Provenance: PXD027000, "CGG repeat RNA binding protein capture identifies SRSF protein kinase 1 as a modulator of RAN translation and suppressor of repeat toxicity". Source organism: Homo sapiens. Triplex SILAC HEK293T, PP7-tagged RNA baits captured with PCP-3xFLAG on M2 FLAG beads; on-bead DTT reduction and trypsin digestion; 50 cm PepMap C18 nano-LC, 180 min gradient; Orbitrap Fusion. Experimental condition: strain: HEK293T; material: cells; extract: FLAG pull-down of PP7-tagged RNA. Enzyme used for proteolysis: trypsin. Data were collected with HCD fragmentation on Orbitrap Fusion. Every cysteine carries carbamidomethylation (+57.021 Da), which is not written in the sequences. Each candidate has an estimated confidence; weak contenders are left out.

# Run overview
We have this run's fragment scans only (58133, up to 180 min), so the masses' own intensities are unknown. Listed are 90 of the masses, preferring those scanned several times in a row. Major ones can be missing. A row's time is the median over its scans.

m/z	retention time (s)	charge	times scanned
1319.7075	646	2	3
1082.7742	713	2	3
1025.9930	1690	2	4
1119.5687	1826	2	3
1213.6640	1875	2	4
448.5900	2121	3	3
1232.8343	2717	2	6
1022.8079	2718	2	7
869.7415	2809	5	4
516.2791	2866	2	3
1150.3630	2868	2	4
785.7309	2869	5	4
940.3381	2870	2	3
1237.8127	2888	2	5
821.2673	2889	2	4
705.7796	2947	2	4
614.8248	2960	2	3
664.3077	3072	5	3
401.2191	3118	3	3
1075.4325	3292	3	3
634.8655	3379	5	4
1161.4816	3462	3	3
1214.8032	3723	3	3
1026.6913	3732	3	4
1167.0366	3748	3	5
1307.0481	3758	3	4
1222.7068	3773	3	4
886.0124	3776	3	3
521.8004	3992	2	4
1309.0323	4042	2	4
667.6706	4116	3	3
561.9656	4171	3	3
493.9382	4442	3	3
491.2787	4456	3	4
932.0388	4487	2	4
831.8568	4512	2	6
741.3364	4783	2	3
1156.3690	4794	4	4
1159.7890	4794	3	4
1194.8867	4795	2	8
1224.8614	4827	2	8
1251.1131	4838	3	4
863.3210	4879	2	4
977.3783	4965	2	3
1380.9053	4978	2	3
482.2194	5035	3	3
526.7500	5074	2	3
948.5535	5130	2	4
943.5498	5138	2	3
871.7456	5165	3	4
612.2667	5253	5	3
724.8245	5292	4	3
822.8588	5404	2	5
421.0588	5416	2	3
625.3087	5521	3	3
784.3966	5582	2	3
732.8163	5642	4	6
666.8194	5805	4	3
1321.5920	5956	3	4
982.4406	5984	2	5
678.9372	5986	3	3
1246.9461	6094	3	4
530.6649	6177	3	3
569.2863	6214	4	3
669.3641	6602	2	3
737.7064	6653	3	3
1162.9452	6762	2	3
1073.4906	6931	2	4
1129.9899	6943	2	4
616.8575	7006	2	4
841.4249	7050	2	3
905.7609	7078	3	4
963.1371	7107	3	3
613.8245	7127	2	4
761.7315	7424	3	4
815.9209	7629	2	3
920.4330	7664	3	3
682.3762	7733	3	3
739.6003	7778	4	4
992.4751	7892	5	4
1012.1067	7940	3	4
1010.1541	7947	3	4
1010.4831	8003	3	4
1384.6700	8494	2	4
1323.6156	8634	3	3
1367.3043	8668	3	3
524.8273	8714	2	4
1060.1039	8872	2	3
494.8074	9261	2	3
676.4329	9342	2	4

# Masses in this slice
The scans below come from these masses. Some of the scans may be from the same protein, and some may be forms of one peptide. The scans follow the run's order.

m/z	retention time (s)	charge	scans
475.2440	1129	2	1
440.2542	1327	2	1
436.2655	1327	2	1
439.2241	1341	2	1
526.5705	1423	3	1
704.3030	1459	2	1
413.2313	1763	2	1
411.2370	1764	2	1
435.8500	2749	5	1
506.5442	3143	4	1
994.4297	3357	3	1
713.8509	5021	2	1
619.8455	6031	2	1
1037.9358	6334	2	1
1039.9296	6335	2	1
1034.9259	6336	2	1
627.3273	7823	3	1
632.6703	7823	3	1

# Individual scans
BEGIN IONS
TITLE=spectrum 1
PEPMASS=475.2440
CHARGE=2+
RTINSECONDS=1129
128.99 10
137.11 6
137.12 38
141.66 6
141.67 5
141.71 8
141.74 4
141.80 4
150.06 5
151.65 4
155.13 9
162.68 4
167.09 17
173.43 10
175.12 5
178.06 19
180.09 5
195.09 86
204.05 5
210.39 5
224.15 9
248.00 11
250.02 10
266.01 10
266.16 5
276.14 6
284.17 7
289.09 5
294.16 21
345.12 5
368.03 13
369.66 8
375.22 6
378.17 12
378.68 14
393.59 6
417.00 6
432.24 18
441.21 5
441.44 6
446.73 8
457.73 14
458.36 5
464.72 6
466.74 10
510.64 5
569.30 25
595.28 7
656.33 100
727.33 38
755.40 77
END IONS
Peak annotations: y6 = 656.33, b2 = 195.09, y7 = 755.40, y5 = 569.30, b3 = 294.16, y4 = 432.24, a2 = 167.09, y8++ = 446.73, y3 = 375.22, b3-H2O = 276.14, a3 = 266.16
Candidate: GHVSHGHGR(+6.02) (99%)
Protein: Large ribosomal subunit protein uL15 (RPL27A, P46776)

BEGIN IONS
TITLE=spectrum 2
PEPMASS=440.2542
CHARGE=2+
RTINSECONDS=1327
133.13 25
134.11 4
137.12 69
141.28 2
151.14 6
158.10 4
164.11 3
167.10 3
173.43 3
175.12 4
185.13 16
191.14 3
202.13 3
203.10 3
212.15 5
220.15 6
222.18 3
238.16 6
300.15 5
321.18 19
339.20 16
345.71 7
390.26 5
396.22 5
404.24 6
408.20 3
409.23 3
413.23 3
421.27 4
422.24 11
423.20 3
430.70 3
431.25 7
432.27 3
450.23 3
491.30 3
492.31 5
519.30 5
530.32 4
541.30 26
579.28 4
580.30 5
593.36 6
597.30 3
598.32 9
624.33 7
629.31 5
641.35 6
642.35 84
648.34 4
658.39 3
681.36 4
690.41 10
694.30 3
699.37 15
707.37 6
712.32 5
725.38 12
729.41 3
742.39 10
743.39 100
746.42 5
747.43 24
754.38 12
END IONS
Peak annotations: y7 = 743.39, y6 = 642.35, y3 = 339.20, y1 = 185.13, y7-H2O = 725.38, prec-H2O++ = 431.25, y6-H2O = 624.33, b2-H2O = 220.15, b2 = 238.16, int(TTP) = 300.15, int(TT) = 203.10
Candidate: K(+8.01)TTTTPGR(+10.01) (99%)
Protein: High mobility group protein HMG-I/HMG-Y (HMGA1, P17096)

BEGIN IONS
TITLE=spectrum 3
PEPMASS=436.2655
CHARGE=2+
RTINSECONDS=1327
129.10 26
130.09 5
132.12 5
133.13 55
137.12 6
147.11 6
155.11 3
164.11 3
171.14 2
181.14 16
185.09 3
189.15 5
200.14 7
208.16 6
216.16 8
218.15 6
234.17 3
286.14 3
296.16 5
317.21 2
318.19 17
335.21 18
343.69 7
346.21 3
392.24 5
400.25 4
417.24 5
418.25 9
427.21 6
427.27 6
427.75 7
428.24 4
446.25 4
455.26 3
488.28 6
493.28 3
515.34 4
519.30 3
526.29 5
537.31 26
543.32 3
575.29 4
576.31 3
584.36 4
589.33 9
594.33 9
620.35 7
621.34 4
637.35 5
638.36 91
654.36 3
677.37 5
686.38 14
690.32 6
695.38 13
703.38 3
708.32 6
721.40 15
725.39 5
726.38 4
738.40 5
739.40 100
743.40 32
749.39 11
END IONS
Peak annotations: y7 = 739.40, y6 = 638.36, y3 = 335.21, y3-NH3 = 318.19, y1 = 181.14, y7-H2O = 721.40, y4-H2O = 418.25, b2-H2O = 216.16, y6-H2O = 620.35, prec-NH3++ = 427.75, y1-NH3 = 164.11, b2 = 234.17, b3-H2O = 317.21
Candidate: K(+4.03)TTTTPGR(+6.02) (99%)
Protein: High mobility group protein HMG-I/HMG-Y (HMGA1, P17096)

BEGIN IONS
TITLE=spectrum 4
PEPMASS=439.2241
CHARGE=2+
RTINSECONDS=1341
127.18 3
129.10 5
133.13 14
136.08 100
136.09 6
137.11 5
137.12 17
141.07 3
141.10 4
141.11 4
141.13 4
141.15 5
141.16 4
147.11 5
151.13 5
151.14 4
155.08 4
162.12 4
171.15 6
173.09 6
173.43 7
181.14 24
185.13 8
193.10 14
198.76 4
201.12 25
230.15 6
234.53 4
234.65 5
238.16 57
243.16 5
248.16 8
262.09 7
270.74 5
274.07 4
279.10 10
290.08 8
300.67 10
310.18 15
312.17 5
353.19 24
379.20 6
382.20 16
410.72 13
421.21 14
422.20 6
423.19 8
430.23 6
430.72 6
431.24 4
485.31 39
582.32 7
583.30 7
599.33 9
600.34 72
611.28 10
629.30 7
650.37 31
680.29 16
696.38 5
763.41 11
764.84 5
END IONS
Peak annotations: immonium Y = 136.08, y5 = 600.34, y2 = 238.16, y4 = 485.31, y1 = 181.14, y3 = 353.19, b7-NH3 = 680.29, y6++ = 382.20, y7++ = 410.72, y6 = 763.41, int(YD) = 279.10, y5++ = 300.67, int(DK(+4.03)) = 248.16, y5-NH3 = 583.30, y5-H2O = 582.32, prec-NH3++ = 430.72, prec-H2O++ = 430.23, y4++ = 243.16, y4-NH3++ = 234.65
Candidate: GGYDK(+4.03)DGR(+6.02) (99%)
Protein: TATA-binding protein-associated factor 2N (TAF15, Q92804)

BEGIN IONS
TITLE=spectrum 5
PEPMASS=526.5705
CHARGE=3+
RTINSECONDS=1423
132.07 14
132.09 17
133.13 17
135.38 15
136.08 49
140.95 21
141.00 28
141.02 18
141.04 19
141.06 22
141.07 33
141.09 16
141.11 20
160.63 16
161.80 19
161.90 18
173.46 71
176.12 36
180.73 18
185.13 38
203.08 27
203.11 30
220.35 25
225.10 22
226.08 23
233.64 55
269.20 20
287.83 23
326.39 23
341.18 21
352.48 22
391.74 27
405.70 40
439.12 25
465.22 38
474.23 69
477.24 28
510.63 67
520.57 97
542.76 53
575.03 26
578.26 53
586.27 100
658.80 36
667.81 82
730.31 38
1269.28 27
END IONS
Peak annotations: y9++ = 586.27, prec-H2O+++ = 520.57, y10++ = 667.81, y7++ = 474.23, y3++ = 233.64, y8++ = 542.76, immonium Y = 136.08, y6++ = 405.70, y1 = 185.13, y7-H2O++ = 465.22, y10-H2O++ = 658.80, y2++ = 176.12, b2-H2O = 226.08, int(SH) = 225.10
Candidate: ENYSHHTQDDR(+10.01)R(+10.01) (99%)
Protein: TATA-binding protein-associated factor 2N (TAF15, Q92804)

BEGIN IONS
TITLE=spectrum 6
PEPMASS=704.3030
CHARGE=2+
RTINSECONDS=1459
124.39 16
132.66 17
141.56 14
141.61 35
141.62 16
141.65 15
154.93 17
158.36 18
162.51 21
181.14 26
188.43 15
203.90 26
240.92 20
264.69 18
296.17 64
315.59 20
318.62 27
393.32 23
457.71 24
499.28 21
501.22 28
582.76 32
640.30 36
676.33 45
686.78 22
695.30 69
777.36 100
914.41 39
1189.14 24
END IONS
Against scan 5, this peptide measures about 170.10 Da lighter. Moved by the same mass, divided by the ion's charge: that scan's y8++ to 457.71 (y7++ here), y9++ to 501.22 (y8++ here), y10++ to 582.76 (y9++ here).
Peak annotations: y6 = 777.36, prec-H2O++ = 695.30, y2 = 296.17, y7 = 914.41, y5 = 640.30, y9++ = 582.76, y8++ = 501.22, y1 = 181.14, y7++ = 457.71
Candidate: ENYSHHTQDDR(+6.02) (99%)
Protein: TATA-binding protein-associated factor 2N (TAF15, Q92804)

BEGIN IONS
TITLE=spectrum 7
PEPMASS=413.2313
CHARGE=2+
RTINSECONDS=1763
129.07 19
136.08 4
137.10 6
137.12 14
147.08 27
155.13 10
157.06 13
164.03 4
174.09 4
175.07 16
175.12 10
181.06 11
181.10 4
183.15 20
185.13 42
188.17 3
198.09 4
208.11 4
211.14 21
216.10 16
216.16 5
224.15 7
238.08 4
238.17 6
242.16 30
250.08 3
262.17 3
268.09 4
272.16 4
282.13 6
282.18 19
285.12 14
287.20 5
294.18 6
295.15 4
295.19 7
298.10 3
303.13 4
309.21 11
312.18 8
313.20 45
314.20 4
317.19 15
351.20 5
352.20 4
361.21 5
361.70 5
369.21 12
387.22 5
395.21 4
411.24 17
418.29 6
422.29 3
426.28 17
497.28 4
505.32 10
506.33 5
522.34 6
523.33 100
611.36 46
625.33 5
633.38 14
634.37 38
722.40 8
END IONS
Peak annotations: y5 = 523.33, y3 = 313.20, int(LA) = 185.13, y6-NH3 = 634.37, y2 = 242.16, a2 = 147.08, int(PL) = 211.14, int(PL-CO) = 183.15, int(PLA) = 282.18, y4 = 426.28, int(SQ) = 216.10, b2 = 175.07, y6-H2O++ = 317.19, y1-H2O = 137.12, y6-H2O = 633.38, b3-H2O = 285.12, b2-H2O = 157.06, int(PLAS) = 369.21, y1 = 155.13, y5-H2O = 505.32, y3-H2O = 295.19, y2-H2O = 224.15, y7-NH3++ = 361.21, int(SQ-H2O) = 198.09, b3 = 303.13, int(LAS) = 272.16, y5++ = 262.17
Candidate: SSQPLASK(+8.01) (99%)
Protein: High mobility group protein HMG-I/HMG-Y (HMGA1, P17096)

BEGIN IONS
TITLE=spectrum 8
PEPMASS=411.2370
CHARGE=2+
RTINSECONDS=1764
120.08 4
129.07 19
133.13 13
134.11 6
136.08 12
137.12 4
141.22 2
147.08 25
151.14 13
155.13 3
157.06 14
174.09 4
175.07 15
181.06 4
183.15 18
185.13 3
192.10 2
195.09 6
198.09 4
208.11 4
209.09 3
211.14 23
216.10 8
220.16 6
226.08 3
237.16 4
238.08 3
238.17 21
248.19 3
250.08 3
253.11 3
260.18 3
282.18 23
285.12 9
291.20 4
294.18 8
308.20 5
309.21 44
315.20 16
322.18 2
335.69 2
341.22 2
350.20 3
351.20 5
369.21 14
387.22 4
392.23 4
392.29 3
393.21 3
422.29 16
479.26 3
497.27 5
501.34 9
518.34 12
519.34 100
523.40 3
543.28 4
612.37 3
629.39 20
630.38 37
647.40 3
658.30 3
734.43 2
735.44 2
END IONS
Compared with scan 7, this peptide measures about 3.99 Da lighter. Recurring here: scan 7's b2. Shifted by that mass: that scan's y1 to 151.14, y2 to 238.17, y3 to 309.21, y4 to 422.29, y5 to 519.34.
Peak annotations: y5 = 519.34, y3 = 309.21, y6-NH3 = 630.38, a2 = 147.08, int(PLA) = 282.18, int(PL) = 211.14, y2 = 238.17, y6-H2O = 629.39, int(PL-CO) = 183.15, y6-H2O++ = 315.20, y4 = 422.29, b2 = 175.07, int(PLAS) = 369.21, b2-H2O = 157.06, y1 = 151.14, y1-H2O = 133.13, y5-H2O = 501.34, b3-H2O = 285.12, int(SQ) = 216.10, y2-H2O = 220.16, y1-NH3 = 134.11, y3-H2O = 291.20, int(SQ-H2O) = 198.09, int(LA) = 185.13, y5++ = 260.18, y6 = 647.40, y7 = 734.43
Candidate: SSQPLASK(+4.03) (99%)
Protein: High mobility group protein HMG-I/HMG-Y (HMGA1, P17096)

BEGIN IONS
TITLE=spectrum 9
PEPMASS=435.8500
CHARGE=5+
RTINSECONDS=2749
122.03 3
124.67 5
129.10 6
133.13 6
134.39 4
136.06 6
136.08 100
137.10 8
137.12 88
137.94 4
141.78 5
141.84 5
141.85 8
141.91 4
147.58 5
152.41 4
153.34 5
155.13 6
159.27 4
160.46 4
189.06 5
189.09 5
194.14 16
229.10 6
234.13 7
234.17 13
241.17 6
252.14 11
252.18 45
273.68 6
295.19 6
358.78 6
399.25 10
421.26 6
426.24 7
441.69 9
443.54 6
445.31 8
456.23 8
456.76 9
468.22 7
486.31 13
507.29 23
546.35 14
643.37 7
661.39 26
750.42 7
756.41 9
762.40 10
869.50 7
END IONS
Peak annotations: immonium Y = 136.08, y1-H2O = 137.12, y2 = 252.18, y6 = 661.39, y9++ = 507.29, int(GK(+8.01)) = 194.14, y5 = 546.35, y2-H2O = 234.17, int(DK(+8.01)) = 252.14, y7++ = 399.25, y8++ = 456.76, int(PMIN) = 456.23, y4 = 445.31, y6-H2O = 643.37, b8-NH3 = 869.50, y13-NH3++ = 750.42, int(PM) = 229.10, b3 = 295.19, y1 = 155.13, y5++ = 273.68
Candidate: K(+8.01)TGK(+8.01)PMINLYTDK(+8.01)DTGK(+8.01)PK(+8.01) (99%)
Protein: TATA-binding protein-associated factor 2N (TAF15, Q92804)

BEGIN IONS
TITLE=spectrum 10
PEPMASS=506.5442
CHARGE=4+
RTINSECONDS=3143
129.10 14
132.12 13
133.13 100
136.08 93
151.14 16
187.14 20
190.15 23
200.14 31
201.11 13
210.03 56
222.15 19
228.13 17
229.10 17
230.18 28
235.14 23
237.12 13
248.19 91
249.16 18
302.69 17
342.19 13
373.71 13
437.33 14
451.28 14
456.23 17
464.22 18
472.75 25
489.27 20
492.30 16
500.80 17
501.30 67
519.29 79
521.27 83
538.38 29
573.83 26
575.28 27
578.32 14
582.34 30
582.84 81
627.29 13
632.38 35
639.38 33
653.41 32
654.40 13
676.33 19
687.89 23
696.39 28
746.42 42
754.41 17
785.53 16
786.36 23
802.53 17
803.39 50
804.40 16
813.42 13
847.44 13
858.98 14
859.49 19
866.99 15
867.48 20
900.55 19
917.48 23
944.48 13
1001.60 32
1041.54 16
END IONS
Peak annotations: y1-H2O = 133.13, immonium Y = 136.08, y2 = 248.19, y10++ = 582.84, b5 = 519.29, y9++ = 501.30, b7 = 746.42, b6 = 632.38, y11++ = 639.38, y6 = 653.41, y9 = 1001.60, int(IN-CO) = 200.14, y5 = 538.38, y12++ = 696.39, y2-H2O = 230.18, y10-H2O++ = 573.83, y12-NH3++ = 687.89, int(GK(+4.03)) = 190.15, y8 = 900.55, int(TDK(+4.03)D) = 464.22, int(IN) = 228.13, int(PM) = 229.10, int(PMIN) = 456.23, y7 = 785.53, y1 = 151.14, y9-H2O++ = 492.30, y15++ = 866.99, y4 = 437.33, y15+++ = 578.32, int(PMI) = 342.19, b15-H2O++ = 813.42, int(PM-CO) = 201.11, b7++ = 373.71
Candidate: TGK(+4.03)PMINLYTDK(+4.03)DTGK(+4.03)PK(+4.03) (99%)
Protein: TATA-binding protein-associated factor 2N (TAF15, Q92804)

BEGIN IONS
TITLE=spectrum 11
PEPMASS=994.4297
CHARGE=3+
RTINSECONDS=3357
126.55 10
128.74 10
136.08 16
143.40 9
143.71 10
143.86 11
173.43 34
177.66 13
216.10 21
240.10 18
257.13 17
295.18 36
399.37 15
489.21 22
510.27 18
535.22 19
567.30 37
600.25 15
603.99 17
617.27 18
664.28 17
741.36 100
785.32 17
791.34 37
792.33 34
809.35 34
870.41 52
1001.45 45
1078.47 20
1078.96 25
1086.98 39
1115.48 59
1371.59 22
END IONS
Peak annotations: y8 = 741.36, y11 = 1115.48, y9 = 870.41, y10 = 1001.45, y20++ = 1086.98, y6 = 567.30, b7-H2O = 791.34, y3 = 295.18, b7-NH3 = 792.33, b7 = 809.35, y13 = 1371.59, b2 = 216.10, y20-NH3++ = 1078.47, b5-H2O = 535.22, int(PYNNQ) = 617.27, y5 = 510.27, int(QQ) = 257.13, immonium Y = 136.08
Candidate: QSSYSQQPYNNQGQQQNMESSGSQGGR(+6.02) (90%)
Protein: TATA-binding protein-associated factor 2N (TAF15, Q92804)

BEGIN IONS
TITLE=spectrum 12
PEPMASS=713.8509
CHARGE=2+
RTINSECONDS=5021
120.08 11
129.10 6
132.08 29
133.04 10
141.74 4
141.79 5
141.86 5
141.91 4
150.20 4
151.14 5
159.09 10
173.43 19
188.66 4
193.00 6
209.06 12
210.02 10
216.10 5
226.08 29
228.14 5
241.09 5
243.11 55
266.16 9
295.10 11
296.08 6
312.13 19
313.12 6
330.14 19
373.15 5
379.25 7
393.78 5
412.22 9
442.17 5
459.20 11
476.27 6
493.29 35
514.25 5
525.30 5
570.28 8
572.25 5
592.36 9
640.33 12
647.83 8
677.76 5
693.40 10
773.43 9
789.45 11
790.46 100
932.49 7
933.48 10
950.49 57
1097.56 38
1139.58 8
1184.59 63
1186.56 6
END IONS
Peak annotations: y7 = 790.46, y10 = 1184.59, y8 = 950.49, b2 = 243.11, y9 = 1097.56, y4 = 493.29, b2-NH3 = 226.08, b3-H2O = 312.13, b3 = 330.14, int(PTVNLD) = 640.33, immonium F = 120.08, b4-H2O = 459.20, immonium C(cam) = 133.04, y6 = 693.40, y7-NH3 = 773.43, int(PTVN) = 412.22, y2 = 266.16, y5 = 592.36, y11-H2O++ = 647.83, y3 = 379.25, y8-H2O = 932.49, b3-NH3 = 313.12, y4-NH3 = 476.27, int(PTVNL) = 525.30, y1 = 151.14, int(NL) = 228.14
Candidate: NQSFCPTVNLDK(+4.03) (99%)
Protein: Large ribosomal subunit protein uL15 (RPL27A, P46776)

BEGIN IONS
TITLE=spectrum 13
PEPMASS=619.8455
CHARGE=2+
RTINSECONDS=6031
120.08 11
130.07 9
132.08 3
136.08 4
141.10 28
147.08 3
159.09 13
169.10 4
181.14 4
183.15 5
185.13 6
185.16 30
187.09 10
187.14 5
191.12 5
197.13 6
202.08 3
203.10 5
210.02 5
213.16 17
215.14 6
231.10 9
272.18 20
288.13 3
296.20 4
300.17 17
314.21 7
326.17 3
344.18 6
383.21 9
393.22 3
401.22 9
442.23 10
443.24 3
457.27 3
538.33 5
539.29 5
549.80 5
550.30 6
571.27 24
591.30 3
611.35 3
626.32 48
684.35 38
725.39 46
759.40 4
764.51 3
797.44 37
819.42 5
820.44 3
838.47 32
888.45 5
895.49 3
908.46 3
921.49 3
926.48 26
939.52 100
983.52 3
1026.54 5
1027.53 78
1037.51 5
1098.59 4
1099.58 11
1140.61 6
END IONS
Peak annotations: y8 = 939.52, y5 = 626.32, y6 = 725.39, y7 = 838.47, a2 = 272.18, b2 = 300.17, immonium W = 159.09, b3 = 401.22, b3-H2O = 383.21, int(TLV) = 314.21, y4 = 539.29, y1 = 181.14, int(TLV-H2O) = 296.20, y3-NH3 = 393.22
Candidate: LWTLVSEQTR(+6.02) (99%)
Protein: Large ribosomal subunit protein uL15 (RPL27A, P46776)

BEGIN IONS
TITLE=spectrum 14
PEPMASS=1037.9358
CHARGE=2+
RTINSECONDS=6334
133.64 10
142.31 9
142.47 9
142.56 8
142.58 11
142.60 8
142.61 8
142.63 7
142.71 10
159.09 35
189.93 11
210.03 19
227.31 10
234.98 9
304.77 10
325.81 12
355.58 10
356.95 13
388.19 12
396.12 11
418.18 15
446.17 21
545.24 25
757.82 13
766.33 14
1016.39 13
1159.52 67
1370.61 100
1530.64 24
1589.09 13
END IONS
Peak annotations: y12 = 1370.61, y10 = 1159.52, immonium W = 159.09, b5 = 545.24, y13 = 1530.64, b4 = 446.17, a4 = 418.18
Candidate: SGDWVCPNPSCGNMNFAR(+6.02) (60%)
Protein: TATA-binding protein-associated factor 2N (TAF15, Q92804), if the peptide is right

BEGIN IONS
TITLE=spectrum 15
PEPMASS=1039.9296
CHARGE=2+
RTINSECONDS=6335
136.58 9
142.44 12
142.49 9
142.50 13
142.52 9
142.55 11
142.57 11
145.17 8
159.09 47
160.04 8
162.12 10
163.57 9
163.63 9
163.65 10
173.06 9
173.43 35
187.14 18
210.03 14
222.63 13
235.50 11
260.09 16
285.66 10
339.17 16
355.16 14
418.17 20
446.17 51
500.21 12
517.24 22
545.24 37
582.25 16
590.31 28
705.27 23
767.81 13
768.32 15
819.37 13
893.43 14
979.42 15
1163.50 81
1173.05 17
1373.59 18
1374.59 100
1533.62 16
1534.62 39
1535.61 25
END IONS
Peak annotations: y12 = 1374.59, y10 = 1163.50, b4 = 446.17, immonium W = 159.09, y13 = 1534.62, b5 = 545.24, b6 = 705.27, a5 = 517.24, a4 = 418.17, y10++ = 582.25, b3 = 260.09, y8 = 979.42, y13++ = 767.81, y7 = 819.37
Candidate: SGDWVCPNPSCGNMNFAR(+10.01) (90%)
Protein: TATA-binding protein-associated factor 2N (TAF15, Q92804)

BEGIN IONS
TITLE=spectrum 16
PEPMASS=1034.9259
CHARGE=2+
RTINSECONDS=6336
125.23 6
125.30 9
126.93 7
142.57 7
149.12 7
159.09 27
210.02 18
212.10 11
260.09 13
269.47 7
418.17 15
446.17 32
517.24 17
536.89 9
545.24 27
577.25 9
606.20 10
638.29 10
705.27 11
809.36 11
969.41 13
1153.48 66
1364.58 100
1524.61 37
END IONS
Relative to scan 15, this peptide measures about 10.01 Da lighter. The peaks in common include that scan's b3, b4, b5 and b6. Moved by the same mass, divided by the ion's charge: that scan's y7 to 809.36, y8 to 969.41, y10 to 1153.48, y10++ to 577.25, y12 to 1364.58.
Peak annotations: y12 = 1364.58, y10 = 1153.48, y13 = 1524.61, b4 = 446.17, immonium W = 159.09, b5 = 545.24, a5 = 517.24, a4 = 418.17, y8 = 969.41, b3 = 260.09, int(PN) = 212.10, b6 = 705.27, y7 = 809.36, y10++ = 577.25
Candidate: SGDWVCPNPSCGNMNFAR (90%)
Protein: TATA-binding protein-associated factor 2N (TAF15, Q92804)

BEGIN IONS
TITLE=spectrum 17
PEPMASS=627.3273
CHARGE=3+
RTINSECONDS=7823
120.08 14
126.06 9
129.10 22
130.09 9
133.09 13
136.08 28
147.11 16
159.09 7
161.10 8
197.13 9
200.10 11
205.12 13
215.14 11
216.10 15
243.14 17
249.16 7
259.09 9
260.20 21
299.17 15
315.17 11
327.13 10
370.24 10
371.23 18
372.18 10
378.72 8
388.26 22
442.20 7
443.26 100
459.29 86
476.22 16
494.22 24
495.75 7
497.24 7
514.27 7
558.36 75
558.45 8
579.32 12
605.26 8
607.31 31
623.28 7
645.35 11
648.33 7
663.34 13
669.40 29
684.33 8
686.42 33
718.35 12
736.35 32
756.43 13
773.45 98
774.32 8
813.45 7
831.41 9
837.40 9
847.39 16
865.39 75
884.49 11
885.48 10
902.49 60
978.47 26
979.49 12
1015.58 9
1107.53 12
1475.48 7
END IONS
Peak annotations: y7 = 773.45, y4 = 459.29, b7 = 865.39, y5 = 558.36, y8 = 902.49, y6 = 686.42, b6 = 736.35, b5 = 607.31, y6-NH3 = 669.40, immonium Y = 136.08, b8 = 978.47, b4 = 494.22, y1-H2O = 129.10, y3 = 388.26, y2 = 260.20, y3-NH3 = 371.23, int(IE) = 243.14, y1 = 147.11, b7-H2O = 847.39, b4-H2O = 476.22, int(SQ) = 216.10, int(QVA) = 299.17, y7-NH3 = 756.43, b6-H2O = 718.35, a5 = 579.32, b9 = 1107.53, int(SQV) = 315.17, y8-H2O = 884.49, int(AQ) = 200.10, int(IE-CO) = 215.14, int(IEE) = 372.18, y8-NH3 = 885.48, y3-H2O = 370.24, y9 = 1015.58, int(EE) = 259.09, a7 = 837.40, y1-NH3 = 130.09, y7-NH3++ = 378.72
Candidate: SDKYIEELESQVAQLK (99%)
Protein: ORC ubiquitin ligase 1 (OBI1, Q5W0B1)

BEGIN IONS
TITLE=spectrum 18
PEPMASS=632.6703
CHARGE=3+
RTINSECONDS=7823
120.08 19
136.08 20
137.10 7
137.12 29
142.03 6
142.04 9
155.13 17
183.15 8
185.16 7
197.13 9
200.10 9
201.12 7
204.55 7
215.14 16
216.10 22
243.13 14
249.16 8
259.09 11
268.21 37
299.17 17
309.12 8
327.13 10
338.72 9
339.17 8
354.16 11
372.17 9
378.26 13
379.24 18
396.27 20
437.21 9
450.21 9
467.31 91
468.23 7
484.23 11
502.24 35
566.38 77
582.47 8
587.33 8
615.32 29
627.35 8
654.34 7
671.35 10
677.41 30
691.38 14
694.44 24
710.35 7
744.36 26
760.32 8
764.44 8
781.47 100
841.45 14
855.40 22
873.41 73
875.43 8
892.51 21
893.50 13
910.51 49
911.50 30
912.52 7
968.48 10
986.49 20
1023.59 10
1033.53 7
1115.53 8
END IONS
Peak annotations: y7 = 781.47, y4 = 467.31, y5 = 566.38, b7 = 873.41, y8 = 910.51, y2 = 268.21, b4 = 502.24, y6-NH3 = 677.41, y1-H2O = 137.12, b5 = 615.32, b6 = 744.36, y6 = 694.44, int(SQ) = 216.10, b7-H2O = 855.40, y8-H2O = 892.51, immonium Y = 136.08, b8 = 986.49, y3 = 396.27, y3-NH3 = 379.24, int(QVA) = 299.17, y1 = 155.13, int(IE-CO) = 215.14, int(IE) = 243.13, y3-H2O = 378.26, y8-NH3 = 893.50, int(EE) = 259.09, int(IEE-H2O) = 354.16, b4-H2O = 484.23, b8-H2O = 968.48, y9 = 1023.59, b7++ = 437.21, int(AQ) = 200.10, int(IEE) = 372.17, y7-NH3 = 764.44, b9 = 1115.53, b3 = 339.17, a5 = 587.33
Candidate: SDK(+8.01)YIEELESQVAQLK(+8.01) (99%)
Protein: ORC ubiquitin ligase 1 (OBI1, Q5W0B1)

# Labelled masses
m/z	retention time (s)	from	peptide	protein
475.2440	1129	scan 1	GHVSHGHGR(+6.02)	RPL27A
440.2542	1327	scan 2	K(+8.01)TTTTPGR(+10.01)	HMGA1
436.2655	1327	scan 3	K(+4.03)TTTTPGR(+6.02)	HMGA1
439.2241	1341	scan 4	GGYDK(+4.03)DGR(+6.02)	TAF15
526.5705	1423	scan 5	ENYSHHTQDDR(+10.01)R(+10.01)	TAF15
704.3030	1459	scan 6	ENYSHHTQDDR(+6.02)	TAF15
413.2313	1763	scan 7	SSQPLASK(+8.01)	HMGA1
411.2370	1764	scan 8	SSQPLASK(+4.03)	HMGA1
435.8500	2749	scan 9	K(+8.01)TGK(+8.01)PMINLYTDK(+8.01)DTGK(+8.01)PK(+8.01)	TAF15
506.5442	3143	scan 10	TGK(+4.03)PMINLYTDK(+4.03)DTGK(+4.03)PK(+4.03)	TAF15
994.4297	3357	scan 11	QSSYSQQPYNNQGQQQNMESSGSQGGR(+6.02)	TAF15
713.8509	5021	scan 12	NQSFCPTVNLDK(+4.03)	RPL27A
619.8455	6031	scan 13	LWTLVSEQTR(+6.02)	RPL27A
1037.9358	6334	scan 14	SGDWVCPNPSCGNMNFAR(+6.02) (uncertain)	TAF15, if the peptide is right
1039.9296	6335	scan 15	SGDWVCPNPSCGNMNFAR(+10.01)	TAF15
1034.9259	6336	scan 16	SGDWVCPNPSCGNMNFAR	TAF15
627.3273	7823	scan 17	SDKYIEELESQVAQLK	OBI1
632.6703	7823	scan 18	SDK(+8.01)YIEELESQVAQLK(+8.01)	OBI1

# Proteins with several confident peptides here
- Scans 1, 12 and 13: 3 peptides of Large ribosomal subunit protein uL15 (RPL27A, P46776). These scans cover residues 13-21 and 66-87 of its 148 residues.
- Scans 2, 3, 7 and 8: 2 peptides of High mobility group protein HMG-I/HMG-Y (HMGA1, P17096). These scans cover residues 8-15 and 74-81 of its 107 residues.
- Scans 4, 5, 6, 9, 10, 11, 15 and 16: 7 peptides of TATA-binding protein-associated factor 2N (TAF15, Q92804). These scans cover residues 75-101, 154-165, 188-195, 265-283 and 355-372 of its 592 residues. Scan 14 may belong here too.